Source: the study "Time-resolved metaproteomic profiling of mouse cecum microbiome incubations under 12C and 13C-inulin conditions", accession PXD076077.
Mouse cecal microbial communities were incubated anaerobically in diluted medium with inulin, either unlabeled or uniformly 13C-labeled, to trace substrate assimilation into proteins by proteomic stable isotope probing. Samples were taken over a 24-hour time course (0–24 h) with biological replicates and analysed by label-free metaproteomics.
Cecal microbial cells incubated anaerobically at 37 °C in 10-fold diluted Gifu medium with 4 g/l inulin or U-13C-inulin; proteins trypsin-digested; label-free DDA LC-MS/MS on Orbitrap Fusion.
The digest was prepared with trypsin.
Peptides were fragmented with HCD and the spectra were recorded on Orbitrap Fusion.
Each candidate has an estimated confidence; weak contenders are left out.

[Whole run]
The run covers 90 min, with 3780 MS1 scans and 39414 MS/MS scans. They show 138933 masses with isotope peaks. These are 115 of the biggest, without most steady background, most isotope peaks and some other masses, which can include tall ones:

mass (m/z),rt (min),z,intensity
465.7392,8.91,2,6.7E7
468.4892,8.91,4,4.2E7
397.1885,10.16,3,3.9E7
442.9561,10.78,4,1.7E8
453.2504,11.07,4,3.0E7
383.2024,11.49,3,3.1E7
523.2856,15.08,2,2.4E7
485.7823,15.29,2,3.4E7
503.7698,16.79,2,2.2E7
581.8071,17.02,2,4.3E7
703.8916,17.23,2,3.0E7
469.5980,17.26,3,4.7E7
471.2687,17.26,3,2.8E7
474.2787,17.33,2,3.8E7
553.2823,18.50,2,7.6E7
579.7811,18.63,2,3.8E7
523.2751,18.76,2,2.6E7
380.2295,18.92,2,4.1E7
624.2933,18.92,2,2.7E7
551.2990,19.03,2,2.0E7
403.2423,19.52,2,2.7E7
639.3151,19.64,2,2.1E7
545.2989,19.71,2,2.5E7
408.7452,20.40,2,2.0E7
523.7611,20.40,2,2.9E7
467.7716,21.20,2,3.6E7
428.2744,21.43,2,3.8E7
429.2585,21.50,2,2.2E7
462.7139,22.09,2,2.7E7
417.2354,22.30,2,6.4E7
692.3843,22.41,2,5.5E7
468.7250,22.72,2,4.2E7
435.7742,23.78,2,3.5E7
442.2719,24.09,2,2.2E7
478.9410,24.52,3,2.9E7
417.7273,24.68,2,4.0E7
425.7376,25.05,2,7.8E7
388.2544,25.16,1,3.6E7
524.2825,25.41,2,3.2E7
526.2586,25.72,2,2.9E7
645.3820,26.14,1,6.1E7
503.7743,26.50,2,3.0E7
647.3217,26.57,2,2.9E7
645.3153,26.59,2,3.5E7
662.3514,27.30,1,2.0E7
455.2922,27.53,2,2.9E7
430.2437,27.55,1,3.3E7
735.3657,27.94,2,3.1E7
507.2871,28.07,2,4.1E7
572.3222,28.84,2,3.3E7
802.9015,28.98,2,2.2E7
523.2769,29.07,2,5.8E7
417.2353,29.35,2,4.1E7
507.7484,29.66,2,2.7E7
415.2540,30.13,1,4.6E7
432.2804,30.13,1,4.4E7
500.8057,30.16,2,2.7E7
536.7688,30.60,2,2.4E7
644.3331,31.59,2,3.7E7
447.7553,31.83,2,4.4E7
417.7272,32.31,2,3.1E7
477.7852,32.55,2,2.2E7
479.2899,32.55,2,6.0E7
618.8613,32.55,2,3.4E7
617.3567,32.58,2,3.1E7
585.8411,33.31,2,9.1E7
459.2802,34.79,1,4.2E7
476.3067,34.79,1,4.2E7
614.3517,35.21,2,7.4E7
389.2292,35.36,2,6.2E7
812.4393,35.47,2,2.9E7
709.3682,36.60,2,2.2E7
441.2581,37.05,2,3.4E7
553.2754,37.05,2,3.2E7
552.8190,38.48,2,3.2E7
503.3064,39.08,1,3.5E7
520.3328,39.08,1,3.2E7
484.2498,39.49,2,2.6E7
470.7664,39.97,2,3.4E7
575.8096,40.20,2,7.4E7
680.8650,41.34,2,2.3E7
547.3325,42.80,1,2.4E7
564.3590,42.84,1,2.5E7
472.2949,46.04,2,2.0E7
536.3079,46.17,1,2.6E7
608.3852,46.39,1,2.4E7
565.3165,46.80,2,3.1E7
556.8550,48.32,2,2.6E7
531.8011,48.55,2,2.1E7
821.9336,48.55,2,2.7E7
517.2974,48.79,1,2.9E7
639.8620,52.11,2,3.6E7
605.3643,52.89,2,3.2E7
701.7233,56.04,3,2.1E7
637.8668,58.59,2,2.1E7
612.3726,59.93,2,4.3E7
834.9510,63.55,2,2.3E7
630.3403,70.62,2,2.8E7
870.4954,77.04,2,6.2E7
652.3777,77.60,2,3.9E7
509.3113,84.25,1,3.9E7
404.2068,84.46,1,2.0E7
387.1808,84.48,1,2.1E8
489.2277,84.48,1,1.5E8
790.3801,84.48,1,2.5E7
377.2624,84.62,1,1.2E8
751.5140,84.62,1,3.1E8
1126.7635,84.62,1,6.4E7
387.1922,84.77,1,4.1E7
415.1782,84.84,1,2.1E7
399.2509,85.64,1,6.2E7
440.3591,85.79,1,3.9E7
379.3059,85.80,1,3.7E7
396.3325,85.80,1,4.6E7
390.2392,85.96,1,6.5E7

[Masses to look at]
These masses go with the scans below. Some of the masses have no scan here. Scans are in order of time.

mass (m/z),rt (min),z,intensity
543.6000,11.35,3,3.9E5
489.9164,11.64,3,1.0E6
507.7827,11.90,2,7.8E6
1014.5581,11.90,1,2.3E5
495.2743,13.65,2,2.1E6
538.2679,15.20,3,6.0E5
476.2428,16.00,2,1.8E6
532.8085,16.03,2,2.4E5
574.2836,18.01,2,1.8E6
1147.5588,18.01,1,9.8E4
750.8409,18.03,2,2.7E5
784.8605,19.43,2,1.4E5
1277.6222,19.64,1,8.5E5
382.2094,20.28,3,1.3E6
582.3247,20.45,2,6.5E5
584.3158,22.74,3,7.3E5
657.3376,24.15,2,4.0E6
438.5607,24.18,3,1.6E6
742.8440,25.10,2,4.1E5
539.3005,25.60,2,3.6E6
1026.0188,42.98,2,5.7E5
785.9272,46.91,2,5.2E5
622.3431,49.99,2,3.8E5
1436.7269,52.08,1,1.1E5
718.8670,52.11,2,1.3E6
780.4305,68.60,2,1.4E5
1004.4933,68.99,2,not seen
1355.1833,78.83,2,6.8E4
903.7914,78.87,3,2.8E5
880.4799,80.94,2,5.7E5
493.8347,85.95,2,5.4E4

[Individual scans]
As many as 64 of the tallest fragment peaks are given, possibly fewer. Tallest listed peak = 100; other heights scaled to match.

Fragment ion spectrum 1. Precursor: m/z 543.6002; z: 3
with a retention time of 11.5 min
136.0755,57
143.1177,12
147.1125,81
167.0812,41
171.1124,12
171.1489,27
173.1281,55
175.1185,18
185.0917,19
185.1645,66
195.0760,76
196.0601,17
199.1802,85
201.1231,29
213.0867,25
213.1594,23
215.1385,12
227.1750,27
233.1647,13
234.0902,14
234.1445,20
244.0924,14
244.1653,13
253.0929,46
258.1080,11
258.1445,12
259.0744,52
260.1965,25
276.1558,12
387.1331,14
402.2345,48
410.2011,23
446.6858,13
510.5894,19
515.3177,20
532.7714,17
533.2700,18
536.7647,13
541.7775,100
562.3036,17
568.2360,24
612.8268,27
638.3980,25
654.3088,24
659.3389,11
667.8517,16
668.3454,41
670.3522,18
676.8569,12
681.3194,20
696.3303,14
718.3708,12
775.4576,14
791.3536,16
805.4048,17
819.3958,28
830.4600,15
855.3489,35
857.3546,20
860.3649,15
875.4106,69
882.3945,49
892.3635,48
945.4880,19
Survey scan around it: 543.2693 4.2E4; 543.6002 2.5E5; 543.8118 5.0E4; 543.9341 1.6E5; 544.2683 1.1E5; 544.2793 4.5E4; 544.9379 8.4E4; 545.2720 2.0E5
Sequence: EM(ox)QTNSFHHQLIK
ID confidence: almost certain, 99%
Ion assignments: 147.11: y1, 213.09: b2-CH4SO, 259.07: b2-H2O, 260.20: y2, 387.13: b3-H2O, 562.30: y9^2, 612.83: y10^2, 638.40: y5, 667.85: y11-H2O^2, 668.35: y11-NH3^2, 676.86: y11^2, 775.46: y6

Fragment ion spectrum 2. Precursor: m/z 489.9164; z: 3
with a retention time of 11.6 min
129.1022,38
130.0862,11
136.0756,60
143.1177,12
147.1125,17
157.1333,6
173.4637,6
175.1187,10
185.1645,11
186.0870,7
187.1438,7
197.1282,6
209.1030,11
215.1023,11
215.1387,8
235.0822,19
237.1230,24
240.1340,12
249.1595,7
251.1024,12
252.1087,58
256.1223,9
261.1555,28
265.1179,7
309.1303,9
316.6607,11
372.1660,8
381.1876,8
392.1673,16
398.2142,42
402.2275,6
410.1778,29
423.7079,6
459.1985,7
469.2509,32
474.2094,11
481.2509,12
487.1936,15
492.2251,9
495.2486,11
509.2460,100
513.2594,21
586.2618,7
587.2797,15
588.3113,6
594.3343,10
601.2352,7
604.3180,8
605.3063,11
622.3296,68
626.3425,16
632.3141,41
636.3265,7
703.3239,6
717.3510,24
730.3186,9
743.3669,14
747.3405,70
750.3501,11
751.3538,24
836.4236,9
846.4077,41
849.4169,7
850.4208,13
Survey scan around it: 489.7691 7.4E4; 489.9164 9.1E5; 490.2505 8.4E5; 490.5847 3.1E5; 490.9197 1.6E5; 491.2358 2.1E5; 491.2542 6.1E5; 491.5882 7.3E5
Sequence: NHGTVIVDYAHNK
ID confidence: almost certain, 99%
Ion assignments: 129.10: y1-H2O, 130.09: y1-NH3, 136.08: Imm-Y, 147.11: y1, 209.10: int AH, 215.10: int VD, 235.08: b2-NH3, 252.11: b2, 261.16: y2, 309.13: b3, 316.66: y5^2, 372.17: int YAH, 381.19: y3-NH3, 392.17: b4-H2O, 398.21: y3, 410.18: b4, 423.71: y7^2, 469.25: y4, 481.25: a5, 487.19: int DYAH, 509.25: b5, 594.33: a6, 604.32: b6-H2O, 605.31: b6-NH3, 622.33: b6, 632.31: y5, 730.32: y6-NH3, 747.34: y6, 836.42: b8, 846.41: y7

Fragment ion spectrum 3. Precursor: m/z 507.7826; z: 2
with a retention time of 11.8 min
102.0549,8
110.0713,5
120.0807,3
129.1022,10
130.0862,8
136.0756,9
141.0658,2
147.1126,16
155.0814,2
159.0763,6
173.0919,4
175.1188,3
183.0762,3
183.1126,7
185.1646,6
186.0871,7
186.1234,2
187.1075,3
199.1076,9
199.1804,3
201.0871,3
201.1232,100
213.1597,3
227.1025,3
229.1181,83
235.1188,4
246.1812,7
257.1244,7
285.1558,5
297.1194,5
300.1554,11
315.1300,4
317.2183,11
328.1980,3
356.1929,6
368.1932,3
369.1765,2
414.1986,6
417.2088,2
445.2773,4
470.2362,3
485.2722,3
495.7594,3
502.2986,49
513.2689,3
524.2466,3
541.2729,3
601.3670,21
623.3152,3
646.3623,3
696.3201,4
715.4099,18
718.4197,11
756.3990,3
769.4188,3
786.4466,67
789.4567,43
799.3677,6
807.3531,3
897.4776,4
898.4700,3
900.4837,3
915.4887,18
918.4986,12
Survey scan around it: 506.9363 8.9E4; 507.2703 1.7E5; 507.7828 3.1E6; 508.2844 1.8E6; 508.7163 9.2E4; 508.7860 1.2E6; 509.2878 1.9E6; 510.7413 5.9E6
Sequence: VEANVNAGIK
ID confidence: almost certain, 99%
Ion assignments: 102.05: Imm-E, 129.10: y1-H2O, 130.09: y1-NH3, 147.11: y1, 173.09: int EA-CO, 183.08: int EA-H2O, 186.09: int AN, 201.09: int EA, 201.12: a2, 229.12: b2, 285.16: int ANV, 297.12: int EAN-H2O, 300.16: b3, 315.13: int EAN, 317.22: y3, 356.19: int NAGI, 414.20: b4, 485.27: y5-NH3, 502.30: y5, 513.27: b5, 601.37: y6, 715.41: y7, 769.42: y8-NH3, 786.45: y8, 897.48: y9-H2O, 898.47: y9-NH3, 915.49: y9

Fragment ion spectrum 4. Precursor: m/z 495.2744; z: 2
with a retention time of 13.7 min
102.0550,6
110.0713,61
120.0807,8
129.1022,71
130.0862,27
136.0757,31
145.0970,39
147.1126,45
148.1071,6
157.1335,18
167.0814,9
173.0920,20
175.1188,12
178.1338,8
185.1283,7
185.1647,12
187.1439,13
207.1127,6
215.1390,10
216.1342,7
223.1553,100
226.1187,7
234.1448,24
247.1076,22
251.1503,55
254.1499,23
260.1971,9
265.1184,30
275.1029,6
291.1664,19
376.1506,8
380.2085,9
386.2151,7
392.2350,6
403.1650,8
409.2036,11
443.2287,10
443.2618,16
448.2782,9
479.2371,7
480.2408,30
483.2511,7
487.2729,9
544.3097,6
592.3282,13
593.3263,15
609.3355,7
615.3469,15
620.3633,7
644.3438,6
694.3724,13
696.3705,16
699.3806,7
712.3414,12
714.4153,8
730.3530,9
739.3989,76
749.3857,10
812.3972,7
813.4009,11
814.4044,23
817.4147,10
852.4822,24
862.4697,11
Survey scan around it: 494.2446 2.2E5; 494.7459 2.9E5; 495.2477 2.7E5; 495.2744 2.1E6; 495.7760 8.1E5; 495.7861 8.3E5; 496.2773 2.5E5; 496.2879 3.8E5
Sequence: HIFGSSTIK
ID confidence: almost certain, 99%
Ion assignments: 110.07: Imm-H, 120.08: Imm-F, 129.10: y1-H2O, 130.09: y1-NH3, 147.11: y1, 223.16: a2, 251.15: b2, 260.20: y2, 380.21: b3-H2O, 448.28: y4, 592.33: y6, 712.34: b7-H2O, 730.35: b7, 739.40: y7, 852.48: y8

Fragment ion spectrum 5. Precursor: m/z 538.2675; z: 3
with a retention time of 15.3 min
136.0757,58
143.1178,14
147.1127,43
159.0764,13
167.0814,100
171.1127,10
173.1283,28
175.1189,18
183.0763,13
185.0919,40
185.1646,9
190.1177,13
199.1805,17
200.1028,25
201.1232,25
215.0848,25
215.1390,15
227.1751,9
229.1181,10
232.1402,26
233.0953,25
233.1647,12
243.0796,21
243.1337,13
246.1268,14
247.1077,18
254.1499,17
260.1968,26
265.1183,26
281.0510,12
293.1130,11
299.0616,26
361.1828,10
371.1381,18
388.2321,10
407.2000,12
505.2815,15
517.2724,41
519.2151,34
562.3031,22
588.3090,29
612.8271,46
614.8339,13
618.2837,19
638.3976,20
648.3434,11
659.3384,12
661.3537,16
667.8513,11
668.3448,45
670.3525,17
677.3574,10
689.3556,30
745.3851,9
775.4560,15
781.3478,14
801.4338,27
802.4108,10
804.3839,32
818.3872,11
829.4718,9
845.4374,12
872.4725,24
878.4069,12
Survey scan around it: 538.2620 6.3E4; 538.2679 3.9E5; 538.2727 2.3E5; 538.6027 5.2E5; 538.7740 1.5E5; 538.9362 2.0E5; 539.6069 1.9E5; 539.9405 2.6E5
Relative to scan 1, the neutral mass is about 16.00 Da lighter. Recurring here: scan 1's y1, y2, y5, y6, y9^2 and y10^2.
Sequence: EMQTNSFHHQLIK
ID confidence: almost certain, 99%
Ion assignments: 147.11: y1, 233.10: a2, 243.08: b2-H2O, 260.20: y2, 371.14: b3-H2O, 388.23: y6^2, 505.28: y8^2, 562.30: y9^2, 612.83: y10^2, 638.40: y5, 667.85: y11-H2O^2, 668.34: y11-NH3^2, 775.46: y6

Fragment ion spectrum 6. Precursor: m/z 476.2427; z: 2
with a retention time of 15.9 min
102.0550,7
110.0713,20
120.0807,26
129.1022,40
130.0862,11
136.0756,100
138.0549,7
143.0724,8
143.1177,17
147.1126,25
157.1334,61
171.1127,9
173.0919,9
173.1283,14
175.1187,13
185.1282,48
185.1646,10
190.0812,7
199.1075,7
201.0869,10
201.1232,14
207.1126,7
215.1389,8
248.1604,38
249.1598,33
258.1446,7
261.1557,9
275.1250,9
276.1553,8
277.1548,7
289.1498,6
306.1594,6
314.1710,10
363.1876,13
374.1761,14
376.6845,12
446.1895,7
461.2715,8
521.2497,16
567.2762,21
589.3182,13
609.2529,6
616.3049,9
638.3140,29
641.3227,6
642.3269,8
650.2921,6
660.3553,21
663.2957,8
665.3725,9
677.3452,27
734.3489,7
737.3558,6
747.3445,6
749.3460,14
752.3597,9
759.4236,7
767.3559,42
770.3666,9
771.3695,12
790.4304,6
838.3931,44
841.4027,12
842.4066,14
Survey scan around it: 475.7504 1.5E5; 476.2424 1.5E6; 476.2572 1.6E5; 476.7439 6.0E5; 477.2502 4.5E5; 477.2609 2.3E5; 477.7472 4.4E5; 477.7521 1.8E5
Sequence: IAEAGFDTK
ID confidence: about even, 50%
Lower-ranked matches: LAEAGFDTK, about even, 50%
I/L variants: identical fragment masses.
Ion assignments (first sequence): 102.06: Imm-E, 120.08: Imm-F, 129.10: y1-H2O, 130.09: y1-NH3, 147.11: y1, 157.13: a2, 185.13: b2, 248.16: y2, 314.17: b3, 363.19: y3, 567.28: y5, 638.31: y6, 749.35: y7-H2O, 767.36: y7, 838.39: y8

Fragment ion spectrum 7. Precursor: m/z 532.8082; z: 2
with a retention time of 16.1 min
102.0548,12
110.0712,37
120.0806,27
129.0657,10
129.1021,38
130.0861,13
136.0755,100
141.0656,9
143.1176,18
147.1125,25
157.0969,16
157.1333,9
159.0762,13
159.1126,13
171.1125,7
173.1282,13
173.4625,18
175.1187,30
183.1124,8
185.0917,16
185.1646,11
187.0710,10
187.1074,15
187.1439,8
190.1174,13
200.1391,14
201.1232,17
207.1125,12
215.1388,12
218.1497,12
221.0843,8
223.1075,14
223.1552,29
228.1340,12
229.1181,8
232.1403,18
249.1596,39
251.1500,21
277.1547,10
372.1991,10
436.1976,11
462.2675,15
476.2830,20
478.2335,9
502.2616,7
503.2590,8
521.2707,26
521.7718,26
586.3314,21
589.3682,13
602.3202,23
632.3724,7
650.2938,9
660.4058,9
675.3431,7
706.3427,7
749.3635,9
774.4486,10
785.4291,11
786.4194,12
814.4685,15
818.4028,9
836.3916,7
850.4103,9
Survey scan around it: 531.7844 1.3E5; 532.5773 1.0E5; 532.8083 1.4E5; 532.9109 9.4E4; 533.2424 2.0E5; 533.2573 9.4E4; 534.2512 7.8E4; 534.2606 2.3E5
Sequence: HILVPVDGSK
ID confidence: highly likely, 90%
Ion assignments: 110.07: Imm-H, 129.10: y1-H2O, 130.09: y1-NH3, 147.11: y1, 223.16: a2, 251.15: b2, 602.32: y6, 774.45: b7, 814.47: y8

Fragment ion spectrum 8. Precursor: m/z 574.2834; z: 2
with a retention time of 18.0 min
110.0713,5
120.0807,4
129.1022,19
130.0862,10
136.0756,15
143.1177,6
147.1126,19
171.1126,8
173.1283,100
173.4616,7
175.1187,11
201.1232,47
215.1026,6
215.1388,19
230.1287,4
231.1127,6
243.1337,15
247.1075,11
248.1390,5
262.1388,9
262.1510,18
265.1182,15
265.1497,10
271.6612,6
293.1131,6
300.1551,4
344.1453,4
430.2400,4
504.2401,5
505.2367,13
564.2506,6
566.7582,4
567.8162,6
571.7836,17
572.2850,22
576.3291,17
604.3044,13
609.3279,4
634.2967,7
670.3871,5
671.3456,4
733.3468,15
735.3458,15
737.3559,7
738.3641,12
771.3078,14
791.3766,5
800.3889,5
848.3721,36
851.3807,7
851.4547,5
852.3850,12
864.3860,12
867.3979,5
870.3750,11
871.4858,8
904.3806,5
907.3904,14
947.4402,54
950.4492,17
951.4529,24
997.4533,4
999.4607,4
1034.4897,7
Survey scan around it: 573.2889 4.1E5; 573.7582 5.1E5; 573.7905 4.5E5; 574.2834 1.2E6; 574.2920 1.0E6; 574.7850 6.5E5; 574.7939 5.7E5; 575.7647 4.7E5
Sequence: TVVDEVQDSR
ID confidence: almost certain, 99%
Ion assignments: 173.13: a2, 175.12: y1, 201.12: b2, 262.15: y2, 344.15: int VDE, 505.24: y4, 604.30: y5, 733.35: y6, 848.37: y7, 947.44: y8

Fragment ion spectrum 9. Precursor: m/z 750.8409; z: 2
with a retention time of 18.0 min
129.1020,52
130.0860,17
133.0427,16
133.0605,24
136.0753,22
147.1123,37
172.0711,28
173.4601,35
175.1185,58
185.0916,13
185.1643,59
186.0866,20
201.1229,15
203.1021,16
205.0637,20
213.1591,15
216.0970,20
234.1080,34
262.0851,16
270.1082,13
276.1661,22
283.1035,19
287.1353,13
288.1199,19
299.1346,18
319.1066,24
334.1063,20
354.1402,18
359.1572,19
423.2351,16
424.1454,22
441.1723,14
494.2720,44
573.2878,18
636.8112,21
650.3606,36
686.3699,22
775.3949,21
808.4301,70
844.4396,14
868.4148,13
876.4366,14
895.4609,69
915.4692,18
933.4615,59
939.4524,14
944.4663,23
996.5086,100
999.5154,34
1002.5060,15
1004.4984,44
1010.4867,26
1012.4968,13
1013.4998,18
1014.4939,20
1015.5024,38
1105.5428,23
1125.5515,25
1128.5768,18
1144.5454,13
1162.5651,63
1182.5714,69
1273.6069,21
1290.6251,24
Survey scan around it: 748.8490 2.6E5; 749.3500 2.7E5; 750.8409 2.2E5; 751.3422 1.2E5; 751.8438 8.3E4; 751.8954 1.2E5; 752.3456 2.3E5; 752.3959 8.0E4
Sequence: GNM(ox)GETSGTGVAFTR
ID confidence: almost certain, 99%
Ion assignments: 172.07: b2, 175.12: y1, 216.10: int GTG, 270.11: int GET-H2O, 276.17: y2, 288.12: int GET, 319.11: b3, 334.11: int M(ox)GE, 423.24: y3, 441.17: b5-CH4SO, 494.27: y4, 650.36: y6, 808.43: y8, 895.46: y9, 996.51: y10, 1125.55: y11, 1182.57: y12

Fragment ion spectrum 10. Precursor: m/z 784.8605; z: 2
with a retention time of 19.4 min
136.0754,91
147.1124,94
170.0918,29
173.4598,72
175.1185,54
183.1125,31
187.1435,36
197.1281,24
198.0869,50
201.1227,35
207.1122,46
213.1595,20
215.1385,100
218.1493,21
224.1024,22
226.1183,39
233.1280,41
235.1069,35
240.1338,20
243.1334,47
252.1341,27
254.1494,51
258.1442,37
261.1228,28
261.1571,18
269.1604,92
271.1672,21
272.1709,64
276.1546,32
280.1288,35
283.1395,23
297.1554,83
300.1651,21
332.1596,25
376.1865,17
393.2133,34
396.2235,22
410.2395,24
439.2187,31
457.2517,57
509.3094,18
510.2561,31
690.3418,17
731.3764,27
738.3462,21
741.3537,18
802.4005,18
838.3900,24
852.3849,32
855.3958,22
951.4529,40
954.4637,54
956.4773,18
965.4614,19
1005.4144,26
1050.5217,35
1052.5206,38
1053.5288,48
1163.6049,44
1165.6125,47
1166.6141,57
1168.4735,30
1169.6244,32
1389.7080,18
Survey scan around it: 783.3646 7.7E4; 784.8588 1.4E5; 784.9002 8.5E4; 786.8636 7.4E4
Sequence: ELMNNQQEAAYEK isolated at M+1
ID confidence: almost certain, 98%
Ion assignments: 136.08: Imm-Y, 147.11: y1, 215.14: a2, 243.13: b2, 258.14: y2-H2O, 276.15: y2, 439.22: y3, 510.26: y4, 838.39: y7

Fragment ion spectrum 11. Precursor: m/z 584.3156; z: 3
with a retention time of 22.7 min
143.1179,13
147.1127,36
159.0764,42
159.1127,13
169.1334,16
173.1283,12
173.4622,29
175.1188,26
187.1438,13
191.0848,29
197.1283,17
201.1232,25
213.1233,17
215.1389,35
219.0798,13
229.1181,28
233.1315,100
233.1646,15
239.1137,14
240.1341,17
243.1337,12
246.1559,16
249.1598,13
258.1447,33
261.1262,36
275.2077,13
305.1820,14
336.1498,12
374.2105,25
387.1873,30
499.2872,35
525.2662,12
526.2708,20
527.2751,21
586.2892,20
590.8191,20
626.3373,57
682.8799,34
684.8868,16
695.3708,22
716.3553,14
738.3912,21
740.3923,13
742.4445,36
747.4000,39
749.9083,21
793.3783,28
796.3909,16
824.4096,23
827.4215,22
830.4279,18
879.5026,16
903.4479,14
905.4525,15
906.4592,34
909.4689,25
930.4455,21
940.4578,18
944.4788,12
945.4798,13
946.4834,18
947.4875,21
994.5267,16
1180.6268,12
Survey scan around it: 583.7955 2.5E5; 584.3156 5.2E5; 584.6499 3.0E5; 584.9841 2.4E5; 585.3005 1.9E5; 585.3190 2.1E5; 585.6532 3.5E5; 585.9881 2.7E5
Sequence: TGVEIASVDHPAEGLKK
ID confidence: almost certain, 99%
Ion assignments: 147.11: y1, 159.08: b2, 240.13: b3-H2O, 258.14: b3, 275.21: y2, 387.19: b4, 590.82: y11^2, 626.34: y12^2, 682.88: y13^2, 738.39: y14-H2O^2, 742.44: y7, 747.40: y14^2, 879.50: y8, 994.53: y9, 1180.63: y11

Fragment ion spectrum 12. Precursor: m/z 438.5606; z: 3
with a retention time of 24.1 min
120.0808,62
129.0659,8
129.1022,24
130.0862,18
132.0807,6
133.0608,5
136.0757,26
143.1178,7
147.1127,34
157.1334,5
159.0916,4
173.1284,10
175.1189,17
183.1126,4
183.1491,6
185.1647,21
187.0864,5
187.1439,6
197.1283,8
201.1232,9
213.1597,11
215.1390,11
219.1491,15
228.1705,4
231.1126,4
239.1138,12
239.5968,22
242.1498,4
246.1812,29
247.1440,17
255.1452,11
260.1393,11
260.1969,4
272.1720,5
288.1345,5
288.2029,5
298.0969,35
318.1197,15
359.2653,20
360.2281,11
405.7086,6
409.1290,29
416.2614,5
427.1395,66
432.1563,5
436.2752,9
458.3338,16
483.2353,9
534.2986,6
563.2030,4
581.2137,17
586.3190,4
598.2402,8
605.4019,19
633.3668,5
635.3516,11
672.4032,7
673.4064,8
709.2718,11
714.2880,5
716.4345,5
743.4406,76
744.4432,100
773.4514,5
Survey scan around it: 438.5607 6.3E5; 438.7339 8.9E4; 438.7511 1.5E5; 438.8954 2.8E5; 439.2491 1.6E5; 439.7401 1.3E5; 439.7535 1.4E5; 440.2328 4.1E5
Sequence: HC(cam)EPGQFVIVK
ID confidence: almost certain, 99%
Ion assignments: 120.08: Imm-F, 129.10: y1-H2O, 130.09: y1-NH3, 147.11: y1, 228.17: y2-H2O, 246.18: y2, 298.10: b2, 359.27: y3, 360.23: int FVI, 409.13: b3-H2O, 427.14: b3, 458.33: y4, 563.20: b5-H2O, 581.21: b5, 605.40: y5, 709.27: b6, 716.43: y6-NH3, 773.45: y7-NH3

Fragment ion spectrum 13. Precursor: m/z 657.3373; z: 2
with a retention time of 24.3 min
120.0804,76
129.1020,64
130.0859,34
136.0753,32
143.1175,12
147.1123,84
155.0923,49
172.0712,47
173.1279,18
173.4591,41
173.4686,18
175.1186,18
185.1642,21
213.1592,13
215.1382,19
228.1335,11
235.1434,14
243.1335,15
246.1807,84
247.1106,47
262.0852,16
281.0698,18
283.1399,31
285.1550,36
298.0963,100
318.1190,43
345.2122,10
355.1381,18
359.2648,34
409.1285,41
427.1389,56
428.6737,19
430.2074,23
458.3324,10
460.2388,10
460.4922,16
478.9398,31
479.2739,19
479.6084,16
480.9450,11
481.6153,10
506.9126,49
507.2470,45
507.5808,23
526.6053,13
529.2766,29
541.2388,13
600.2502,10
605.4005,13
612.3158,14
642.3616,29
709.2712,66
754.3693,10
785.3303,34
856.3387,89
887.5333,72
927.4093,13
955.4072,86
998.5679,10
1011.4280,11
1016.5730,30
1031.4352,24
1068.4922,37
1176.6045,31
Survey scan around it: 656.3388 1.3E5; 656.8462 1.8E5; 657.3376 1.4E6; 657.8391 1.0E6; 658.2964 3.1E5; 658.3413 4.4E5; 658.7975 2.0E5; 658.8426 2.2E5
The same neutral mass as scan 12, in a different charge state and at about the same time. The peaks in common include that scan's b2, b3, b6, y1, y2, y3, y4 and y5.
Sequence: HC(cam)EPGQFVIVK
ID confidence: almost certain, 99%
Ion assignments: 120.08: Imm-F, 129.10: y1-H2O, 130.09: y1-NH3, 147.11: y1, 185.16: int VI-CO, 213.16: int VI, 246.18: y2, 283.14: int PGQ, 298.10: b2, 355.14: b6^2, 359.26: y3, 409.13: b3-H2O, 427.14: b3, 428.67: b7^2, 430.21: int PGQF, 458.33: y4, 529.28: int PGQFV, 605.40: y5, 642.36: int PGQFVI, 709.27: b6, 856.34: b7, 887.53: y8, 927.41: a8, 955.41: b8, 998.57: y9-H2O, 1016.57: y9, 1068.49: b9, 1176.60: y10

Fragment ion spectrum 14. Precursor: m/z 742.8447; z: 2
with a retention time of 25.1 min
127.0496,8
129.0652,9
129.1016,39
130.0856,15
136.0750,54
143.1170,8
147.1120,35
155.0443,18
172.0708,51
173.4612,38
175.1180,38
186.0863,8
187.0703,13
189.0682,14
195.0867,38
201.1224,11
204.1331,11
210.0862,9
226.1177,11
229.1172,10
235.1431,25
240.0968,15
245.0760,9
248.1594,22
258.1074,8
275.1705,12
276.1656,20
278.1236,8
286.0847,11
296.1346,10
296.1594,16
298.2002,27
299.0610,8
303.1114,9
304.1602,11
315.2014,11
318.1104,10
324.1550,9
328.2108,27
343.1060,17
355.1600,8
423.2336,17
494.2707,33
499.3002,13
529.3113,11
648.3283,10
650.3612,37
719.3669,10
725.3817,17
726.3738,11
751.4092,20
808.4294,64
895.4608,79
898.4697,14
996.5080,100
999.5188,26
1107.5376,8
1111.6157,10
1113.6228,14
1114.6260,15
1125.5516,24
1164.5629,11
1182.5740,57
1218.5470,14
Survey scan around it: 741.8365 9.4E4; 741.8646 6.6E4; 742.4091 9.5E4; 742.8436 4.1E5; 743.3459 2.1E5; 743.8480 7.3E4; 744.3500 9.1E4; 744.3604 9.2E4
Against scan 9, this peptide measures about 15.99 Da lighter. Recurring here: scan 9's y3, y4, y6, y8, y9, y10, y11 and y12. Shifted by that mass: that scan's b3 to 303.11.
Sequence: GNMGETSGTGVAFTR
ID confidence: almost certain, 99%
Ion assignments: 155.04: b2-NH3, 172.07: b2, 175.12: y1, 187.07: int GE, 189.07: int MG, 276.17: y2, 286.08: b3-NH3, 303.11: b3, 318.11: int MGE, 343.11: b4-NH3, 423.23: y3, 494.27: y4, 650.36: y6, 751.41: y7, 808.43: y8, 895.46: y9, 996.51: y10, 1107.54: y11-H2O, 1125.55: y11, 1164.56: y12-H2O, 1182.57: y12

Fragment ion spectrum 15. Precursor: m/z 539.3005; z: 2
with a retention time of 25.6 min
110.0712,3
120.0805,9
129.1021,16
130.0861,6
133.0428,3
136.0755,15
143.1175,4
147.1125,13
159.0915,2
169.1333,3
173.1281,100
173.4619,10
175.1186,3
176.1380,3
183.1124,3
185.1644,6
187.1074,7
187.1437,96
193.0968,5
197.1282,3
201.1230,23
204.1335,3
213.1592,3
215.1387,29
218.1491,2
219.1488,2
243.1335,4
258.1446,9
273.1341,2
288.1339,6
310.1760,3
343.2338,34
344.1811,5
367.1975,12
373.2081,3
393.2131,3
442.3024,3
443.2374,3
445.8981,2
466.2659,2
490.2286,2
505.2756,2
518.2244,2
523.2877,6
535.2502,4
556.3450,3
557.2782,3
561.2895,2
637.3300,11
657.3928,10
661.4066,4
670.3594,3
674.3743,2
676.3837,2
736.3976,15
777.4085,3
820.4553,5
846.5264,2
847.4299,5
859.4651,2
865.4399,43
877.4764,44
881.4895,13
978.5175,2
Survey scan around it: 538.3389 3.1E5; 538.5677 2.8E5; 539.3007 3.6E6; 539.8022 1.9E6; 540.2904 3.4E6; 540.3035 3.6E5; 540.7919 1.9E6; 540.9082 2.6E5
Sequence: SLGYTNVPVK
ID confidence: almost certain, 99%
Ion assignments: 129.10: y1-H2O, 130.09: y1-NH3, 136.08: Imm-Y, 147.11: y1, 169.13: int VP-CO, 173.13: a2, 183.11: b2-H2O, 197.13: int VP, 201.12: b2, 258.14: b3, 343.23: y3, 442.30: y4, 556.35: y5, 657.39: y6, 820.46: y7, 859.47: y8-H2O, 877.48: y8

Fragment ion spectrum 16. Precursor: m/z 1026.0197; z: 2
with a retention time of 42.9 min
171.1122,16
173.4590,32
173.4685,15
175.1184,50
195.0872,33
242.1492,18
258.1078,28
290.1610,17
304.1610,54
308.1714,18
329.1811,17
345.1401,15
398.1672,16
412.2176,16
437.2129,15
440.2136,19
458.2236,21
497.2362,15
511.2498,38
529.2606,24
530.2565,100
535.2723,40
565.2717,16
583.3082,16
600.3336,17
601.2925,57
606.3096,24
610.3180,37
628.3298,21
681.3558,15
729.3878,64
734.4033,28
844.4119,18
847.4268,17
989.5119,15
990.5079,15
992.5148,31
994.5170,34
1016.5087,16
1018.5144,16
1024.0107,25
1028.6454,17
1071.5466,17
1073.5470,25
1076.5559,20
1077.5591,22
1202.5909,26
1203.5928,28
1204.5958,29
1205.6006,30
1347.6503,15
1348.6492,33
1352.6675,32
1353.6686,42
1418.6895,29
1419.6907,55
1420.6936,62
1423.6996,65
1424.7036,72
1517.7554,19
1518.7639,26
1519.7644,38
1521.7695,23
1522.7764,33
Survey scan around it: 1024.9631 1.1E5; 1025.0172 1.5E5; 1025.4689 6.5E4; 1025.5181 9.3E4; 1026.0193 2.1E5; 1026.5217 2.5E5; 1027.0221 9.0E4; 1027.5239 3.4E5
Sequence: LGTGQ(deam)AVAFDMIDKAPEER isolated at M+2
ID confidence: more likely than not, 75%
Ion assignments: 171.11: b2, 175.12: y1, 242.15: int AVA, 258.11: int GQ(deam)A, 304.16: y2, 329.18: b4, 345.14: int GTGQ(deam), 412.22: int DKAP, 440.21: b5-H2O, 458.22: b5, 511.25: b6-H2O, 529.26: b6, 530.26: y4, 600.33: a7, 601.29: y5, 610.32: b7-H2O, 628.33: b7, 681.36: b8-H2O, 729.39: y6, 844.41: y7

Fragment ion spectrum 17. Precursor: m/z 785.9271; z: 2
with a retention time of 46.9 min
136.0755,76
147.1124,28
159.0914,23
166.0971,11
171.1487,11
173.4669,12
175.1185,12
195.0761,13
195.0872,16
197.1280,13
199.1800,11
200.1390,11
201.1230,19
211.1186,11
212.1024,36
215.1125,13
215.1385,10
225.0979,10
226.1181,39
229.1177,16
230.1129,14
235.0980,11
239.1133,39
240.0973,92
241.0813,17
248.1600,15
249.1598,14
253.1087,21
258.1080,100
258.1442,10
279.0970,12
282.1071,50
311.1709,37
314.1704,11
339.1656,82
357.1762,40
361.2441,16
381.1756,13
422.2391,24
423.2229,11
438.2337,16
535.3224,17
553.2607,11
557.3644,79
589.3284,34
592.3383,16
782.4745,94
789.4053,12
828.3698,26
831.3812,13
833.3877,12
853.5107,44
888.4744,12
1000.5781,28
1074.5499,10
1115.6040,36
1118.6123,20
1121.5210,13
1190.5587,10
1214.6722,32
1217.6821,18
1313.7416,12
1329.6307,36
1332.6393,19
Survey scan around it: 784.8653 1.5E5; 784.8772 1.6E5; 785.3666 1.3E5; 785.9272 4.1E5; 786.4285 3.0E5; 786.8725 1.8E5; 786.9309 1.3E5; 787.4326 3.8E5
Sequence: EQVVDFAPQPVITK
ID confidence: almost certain, 99%
Ion assignments: 147.11: y1, 197.13: int PV, 215.14: int IT, 226.12: int PQ, 230.11: a2, 240.10: b2-H2O, 241.08: b2-NH3, 248.16: y2, 258.11: b2, 314.17: int VVD, 339.17: b3-H2O, 357.18: b3, 361.24: y3, 422.24: int PQPV, 438.23: b4-H2O, 535.32: int PQPVI, 553.26: b5-H2O, 557.36: y5, 782.47: y7, 853.51: y8, 1000.58: y9, 1115.60: y10, 1214.67: y11, 1313.74: y12

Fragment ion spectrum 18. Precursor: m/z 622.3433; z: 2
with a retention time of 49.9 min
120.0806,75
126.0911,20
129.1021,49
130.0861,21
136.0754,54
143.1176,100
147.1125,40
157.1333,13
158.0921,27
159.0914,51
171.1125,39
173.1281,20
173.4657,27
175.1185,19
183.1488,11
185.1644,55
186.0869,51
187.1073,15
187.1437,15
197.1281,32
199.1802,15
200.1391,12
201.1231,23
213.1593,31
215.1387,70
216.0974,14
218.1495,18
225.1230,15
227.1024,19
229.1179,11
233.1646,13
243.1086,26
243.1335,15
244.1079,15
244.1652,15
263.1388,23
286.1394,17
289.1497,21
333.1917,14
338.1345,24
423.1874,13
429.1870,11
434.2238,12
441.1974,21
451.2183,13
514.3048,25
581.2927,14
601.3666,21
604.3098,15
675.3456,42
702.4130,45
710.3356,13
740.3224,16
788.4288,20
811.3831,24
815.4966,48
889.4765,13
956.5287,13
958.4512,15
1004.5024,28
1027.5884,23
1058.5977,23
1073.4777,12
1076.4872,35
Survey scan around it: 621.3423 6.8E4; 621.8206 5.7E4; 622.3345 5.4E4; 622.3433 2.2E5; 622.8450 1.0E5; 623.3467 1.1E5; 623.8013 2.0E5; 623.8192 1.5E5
Sequence: NAGWLTGAAALAK
ID confidence: almost certain, 99%
Ion assignments: 129.10: y1-H2O, 130.09: y1-NH3, 147.11: y1, 158.09: a2, 159.09: Imm-W, 186.09: b2, 200.14: y2-H2O, 201.12: y2-NH3, 218.15: y2, 243.11: b3, 429.19: b4, 601.37: y7, 702.41: y8, 815.50: y9, 1058.60: y11

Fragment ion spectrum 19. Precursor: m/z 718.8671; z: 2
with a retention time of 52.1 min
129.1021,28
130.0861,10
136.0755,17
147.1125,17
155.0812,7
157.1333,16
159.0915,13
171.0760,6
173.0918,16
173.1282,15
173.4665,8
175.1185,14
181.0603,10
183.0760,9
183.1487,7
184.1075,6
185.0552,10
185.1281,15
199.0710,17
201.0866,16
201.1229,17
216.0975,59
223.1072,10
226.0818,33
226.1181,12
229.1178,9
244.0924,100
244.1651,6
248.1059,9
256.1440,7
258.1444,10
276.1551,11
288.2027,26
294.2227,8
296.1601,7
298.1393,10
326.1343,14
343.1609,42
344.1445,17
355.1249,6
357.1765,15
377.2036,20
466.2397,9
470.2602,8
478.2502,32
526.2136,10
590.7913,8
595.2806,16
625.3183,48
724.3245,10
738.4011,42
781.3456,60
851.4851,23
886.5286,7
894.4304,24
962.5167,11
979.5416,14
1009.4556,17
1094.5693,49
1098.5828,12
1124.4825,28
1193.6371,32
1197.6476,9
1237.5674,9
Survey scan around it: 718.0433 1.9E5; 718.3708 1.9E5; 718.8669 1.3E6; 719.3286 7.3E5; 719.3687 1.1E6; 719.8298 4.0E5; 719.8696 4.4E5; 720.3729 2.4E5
Sequence: NEVDQLIFTTEK
ID confidence: almost certain, 99%
Ion assignments: 129.10: y1-H2O, 130.09: y1-NH3, 147.11: y1, 201.12: int EV-CO, 216.10: a2, 226.08: b2-H2O, 229.12: int EV, 244.09: b2, 258.14: y2-H2O, 276.16: y2, 326.13: b3-NH3, 343.16: b3, 344.14: int EVD, 357.18: int DQL, 377.20: y3, 470.26: int DQLI, 478.25: y4, 625.32: y5, 738.40: y6, 851.49: y7, 962.52: y8-NH3, 979.54: y8, 1094.57: y9, 1193.64: y10
Likely also present: EALDDLGEEFSGR (2+, m/z 719.33): 175.12: y1, 201.09: b2, 466.24: y4, 595.28: y5, 724.32: y6, 781.35: y7, 894.43: y8, 1009.46: y9, 1124.48: y10, 1237.57: y11

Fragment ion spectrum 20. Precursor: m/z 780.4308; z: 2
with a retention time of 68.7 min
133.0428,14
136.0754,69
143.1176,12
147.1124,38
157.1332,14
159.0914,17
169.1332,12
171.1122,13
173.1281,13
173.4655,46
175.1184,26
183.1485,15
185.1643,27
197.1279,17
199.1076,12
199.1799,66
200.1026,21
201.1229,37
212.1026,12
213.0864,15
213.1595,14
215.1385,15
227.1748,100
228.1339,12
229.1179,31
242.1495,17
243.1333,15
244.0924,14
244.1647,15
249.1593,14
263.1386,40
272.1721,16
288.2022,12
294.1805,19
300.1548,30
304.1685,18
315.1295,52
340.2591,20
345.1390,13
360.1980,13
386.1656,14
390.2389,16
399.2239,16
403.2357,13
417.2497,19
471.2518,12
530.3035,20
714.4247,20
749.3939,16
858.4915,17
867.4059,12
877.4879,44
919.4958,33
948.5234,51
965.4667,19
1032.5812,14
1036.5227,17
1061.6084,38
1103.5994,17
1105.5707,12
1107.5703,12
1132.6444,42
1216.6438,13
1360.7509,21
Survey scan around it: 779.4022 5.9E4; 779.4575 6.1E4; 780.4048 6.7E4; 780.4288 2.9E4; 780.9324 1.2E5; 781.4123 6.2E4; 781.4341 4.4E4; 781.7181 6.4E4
Sequence: not identified

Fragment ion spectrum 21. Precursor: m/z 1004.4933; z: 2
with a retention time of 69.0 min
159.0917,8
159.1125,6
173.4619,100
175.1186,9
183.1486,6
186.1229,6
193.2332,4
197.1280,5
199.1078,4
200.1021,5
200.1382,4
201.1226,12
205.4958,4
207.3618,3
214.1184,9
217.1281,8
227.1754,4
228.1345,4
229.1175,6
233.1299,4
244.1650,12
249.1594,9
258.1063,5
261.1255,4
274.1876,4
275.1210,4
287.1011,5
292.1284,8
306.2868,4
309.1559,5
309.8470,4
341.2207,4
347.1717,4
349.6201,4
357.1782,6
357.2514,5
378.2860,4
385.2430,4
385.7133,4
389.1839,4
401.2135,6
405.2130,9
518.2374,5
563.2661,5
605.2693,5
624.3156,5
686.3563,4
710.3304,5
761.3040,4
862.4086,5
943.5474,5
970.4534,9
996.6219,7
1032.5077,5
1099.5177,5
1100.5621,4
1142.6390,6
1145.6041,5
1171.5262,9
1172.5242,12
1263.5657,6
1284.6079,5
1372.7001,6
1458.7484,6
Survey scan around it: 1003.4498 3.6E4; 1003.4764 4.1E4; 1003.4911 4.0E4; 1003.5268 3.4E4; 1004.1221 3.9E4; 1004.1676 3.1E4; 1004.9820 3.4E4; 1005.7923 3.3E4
Sequence: M(ox)LN(deam)TESGLLGLSGISPDMR
ID confidence: less likely, 35%
Lower-ranked matches: M(ox)LNTESGLLGLSGISPDMR isolated at M+1, less likely, 10%
The 1 Da shift has two readings: isotope or deamidation.
Ion assignments (first sequence): 175.12: y1, 197.13: b2-CH4SO, 233.13: a2, 261.13: b2, 518.24: y4, 605.27: y5, 862.41: y8, 1032.51: y10, 1145.60: y11

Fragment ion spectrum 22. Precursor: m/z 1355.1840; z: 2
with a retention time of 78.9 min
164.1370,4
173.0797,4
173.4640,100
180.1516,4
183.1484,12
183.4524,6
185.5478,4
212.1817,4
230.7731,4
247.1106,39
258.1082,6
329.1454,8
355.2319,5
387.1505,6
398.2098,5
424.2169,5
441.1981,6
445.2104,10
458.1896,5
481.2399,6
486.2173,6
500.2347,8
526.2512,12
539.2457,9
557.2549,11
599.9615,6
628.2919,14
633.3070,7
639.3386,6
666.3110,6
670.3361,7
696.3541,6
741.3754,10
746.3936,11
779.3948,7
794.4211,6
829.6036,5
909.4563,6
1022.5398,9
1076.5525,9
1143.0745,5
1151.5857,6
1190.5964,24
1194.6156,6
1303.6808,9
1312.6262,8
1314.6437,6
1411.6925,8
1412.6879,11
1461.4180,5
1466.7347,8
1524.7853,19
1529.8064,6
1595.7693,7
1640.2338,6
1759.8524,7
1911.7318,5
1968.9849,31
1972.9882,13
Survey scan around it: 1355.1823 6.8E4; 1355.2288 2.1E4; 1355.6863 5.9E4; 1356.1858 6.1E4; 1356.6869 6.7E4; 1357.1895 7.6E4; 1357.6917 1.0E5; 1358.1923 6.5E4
Sequence: AAADELGLPLYEYLGGPNAHVLPTPM
ID confidence: highly likely, 90%
Ion assignments: 247.11: y2, 258.11: int AAD, 329.15: b4, 387.15: int AADE, 445.21: y4, 458.19: b5, 628.29: b7, 666.31: int PLYEY, 741.38: b8, 779.39: int PLYEYL, 794.42: y7, 1076.55: y10, 1190.60: y12, 1303.68: y13, 1466.73: y14, 1968.98: y18

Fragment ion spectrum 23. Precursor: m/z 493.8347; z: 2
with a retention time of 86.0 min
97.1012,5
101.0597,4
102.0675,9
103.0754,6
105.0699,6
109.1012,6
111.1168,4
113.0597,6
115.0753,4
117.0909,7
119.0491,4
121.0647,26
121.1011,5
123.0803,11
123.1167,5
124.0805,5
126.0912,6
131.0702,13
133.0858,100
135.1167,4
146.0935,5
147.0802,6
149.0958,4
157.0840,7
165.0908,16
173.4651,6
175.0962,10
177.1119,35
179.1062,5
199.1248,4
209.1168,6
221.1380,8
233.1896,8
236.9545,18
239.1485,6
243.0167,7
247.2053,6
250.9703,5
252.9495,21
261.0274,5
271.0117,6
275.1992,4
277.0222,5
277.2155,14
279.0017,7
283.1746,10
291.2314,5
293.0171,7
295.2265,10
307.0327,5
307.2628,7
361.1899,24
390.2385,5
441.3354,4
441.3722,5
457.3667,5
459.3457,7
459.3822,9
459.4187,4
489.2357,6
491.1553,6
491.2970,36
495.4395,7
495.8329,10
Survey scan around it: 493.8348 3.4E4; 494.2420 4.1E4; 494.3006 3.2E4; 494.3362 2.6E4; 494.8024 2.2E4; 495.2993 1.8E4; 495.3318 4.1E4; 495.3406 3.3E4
Sequence: unidentified

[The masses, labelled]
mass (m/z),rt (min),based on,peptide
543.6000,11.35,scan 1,EM(ox)QTNSFHHQLIK
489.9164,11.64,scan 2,NHGTVIVDYAHNK
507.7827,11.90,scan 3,VEANVNAGIK
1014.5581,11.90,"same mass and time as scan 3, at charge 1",VEANVNAGIK
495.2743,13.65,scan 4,HIFGSSTIK
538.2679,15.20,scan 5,EMQTNSFHHQLIK
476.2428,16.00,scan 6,IAEAGFDTK (I or L uncertain)
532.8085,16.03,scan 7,HILVPVDGSK
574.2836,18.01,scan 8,TVVDEVQDSR
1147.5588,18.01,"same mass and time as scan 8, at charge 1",TVVDEVQDSR
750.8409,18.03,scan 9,GNM(ox)GETSGTGVAFTR
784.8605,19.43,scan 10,ELMNNQQEAAYEK isolated at M+1
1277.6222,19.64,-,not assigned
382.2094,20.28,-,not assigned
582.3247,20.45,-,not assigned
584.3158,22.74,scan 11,TGVEIASVDHPAEGLKK
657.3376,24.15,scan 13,HC(cam)EPGQFVIVK
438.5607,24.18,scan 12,HC(cam)EPGQFVIVK
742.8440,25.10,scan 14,GNMGETSGTGVAFTR
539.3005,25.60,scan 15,SLGYTNVPVK
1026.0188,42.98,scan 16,LGTGQ(deam)AVAFDMIDKAPEER isolated at M+2 (uncertain)
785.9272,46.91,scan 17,EQVVDFAPQPVITK
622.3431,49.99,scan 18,NAGWLTGAAALAK
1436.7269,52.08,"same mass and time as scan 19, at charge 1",NEVDQLIFTTEK
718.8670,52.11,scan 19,NEVDQLIFTTEK
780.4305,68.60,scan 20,not assigned
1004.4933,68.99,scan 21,M(ox)LN(deam)TESGLLGLSGISPDMR (only a guess)
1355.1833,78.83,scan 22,AAADELGLPLYEYLGGPNAHVLPTPM
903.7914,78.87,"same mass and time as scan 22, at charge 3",AAADELGLPLYEYLGGPNAHVLPTPM
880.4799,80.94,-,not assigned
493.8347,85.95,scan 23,not assigned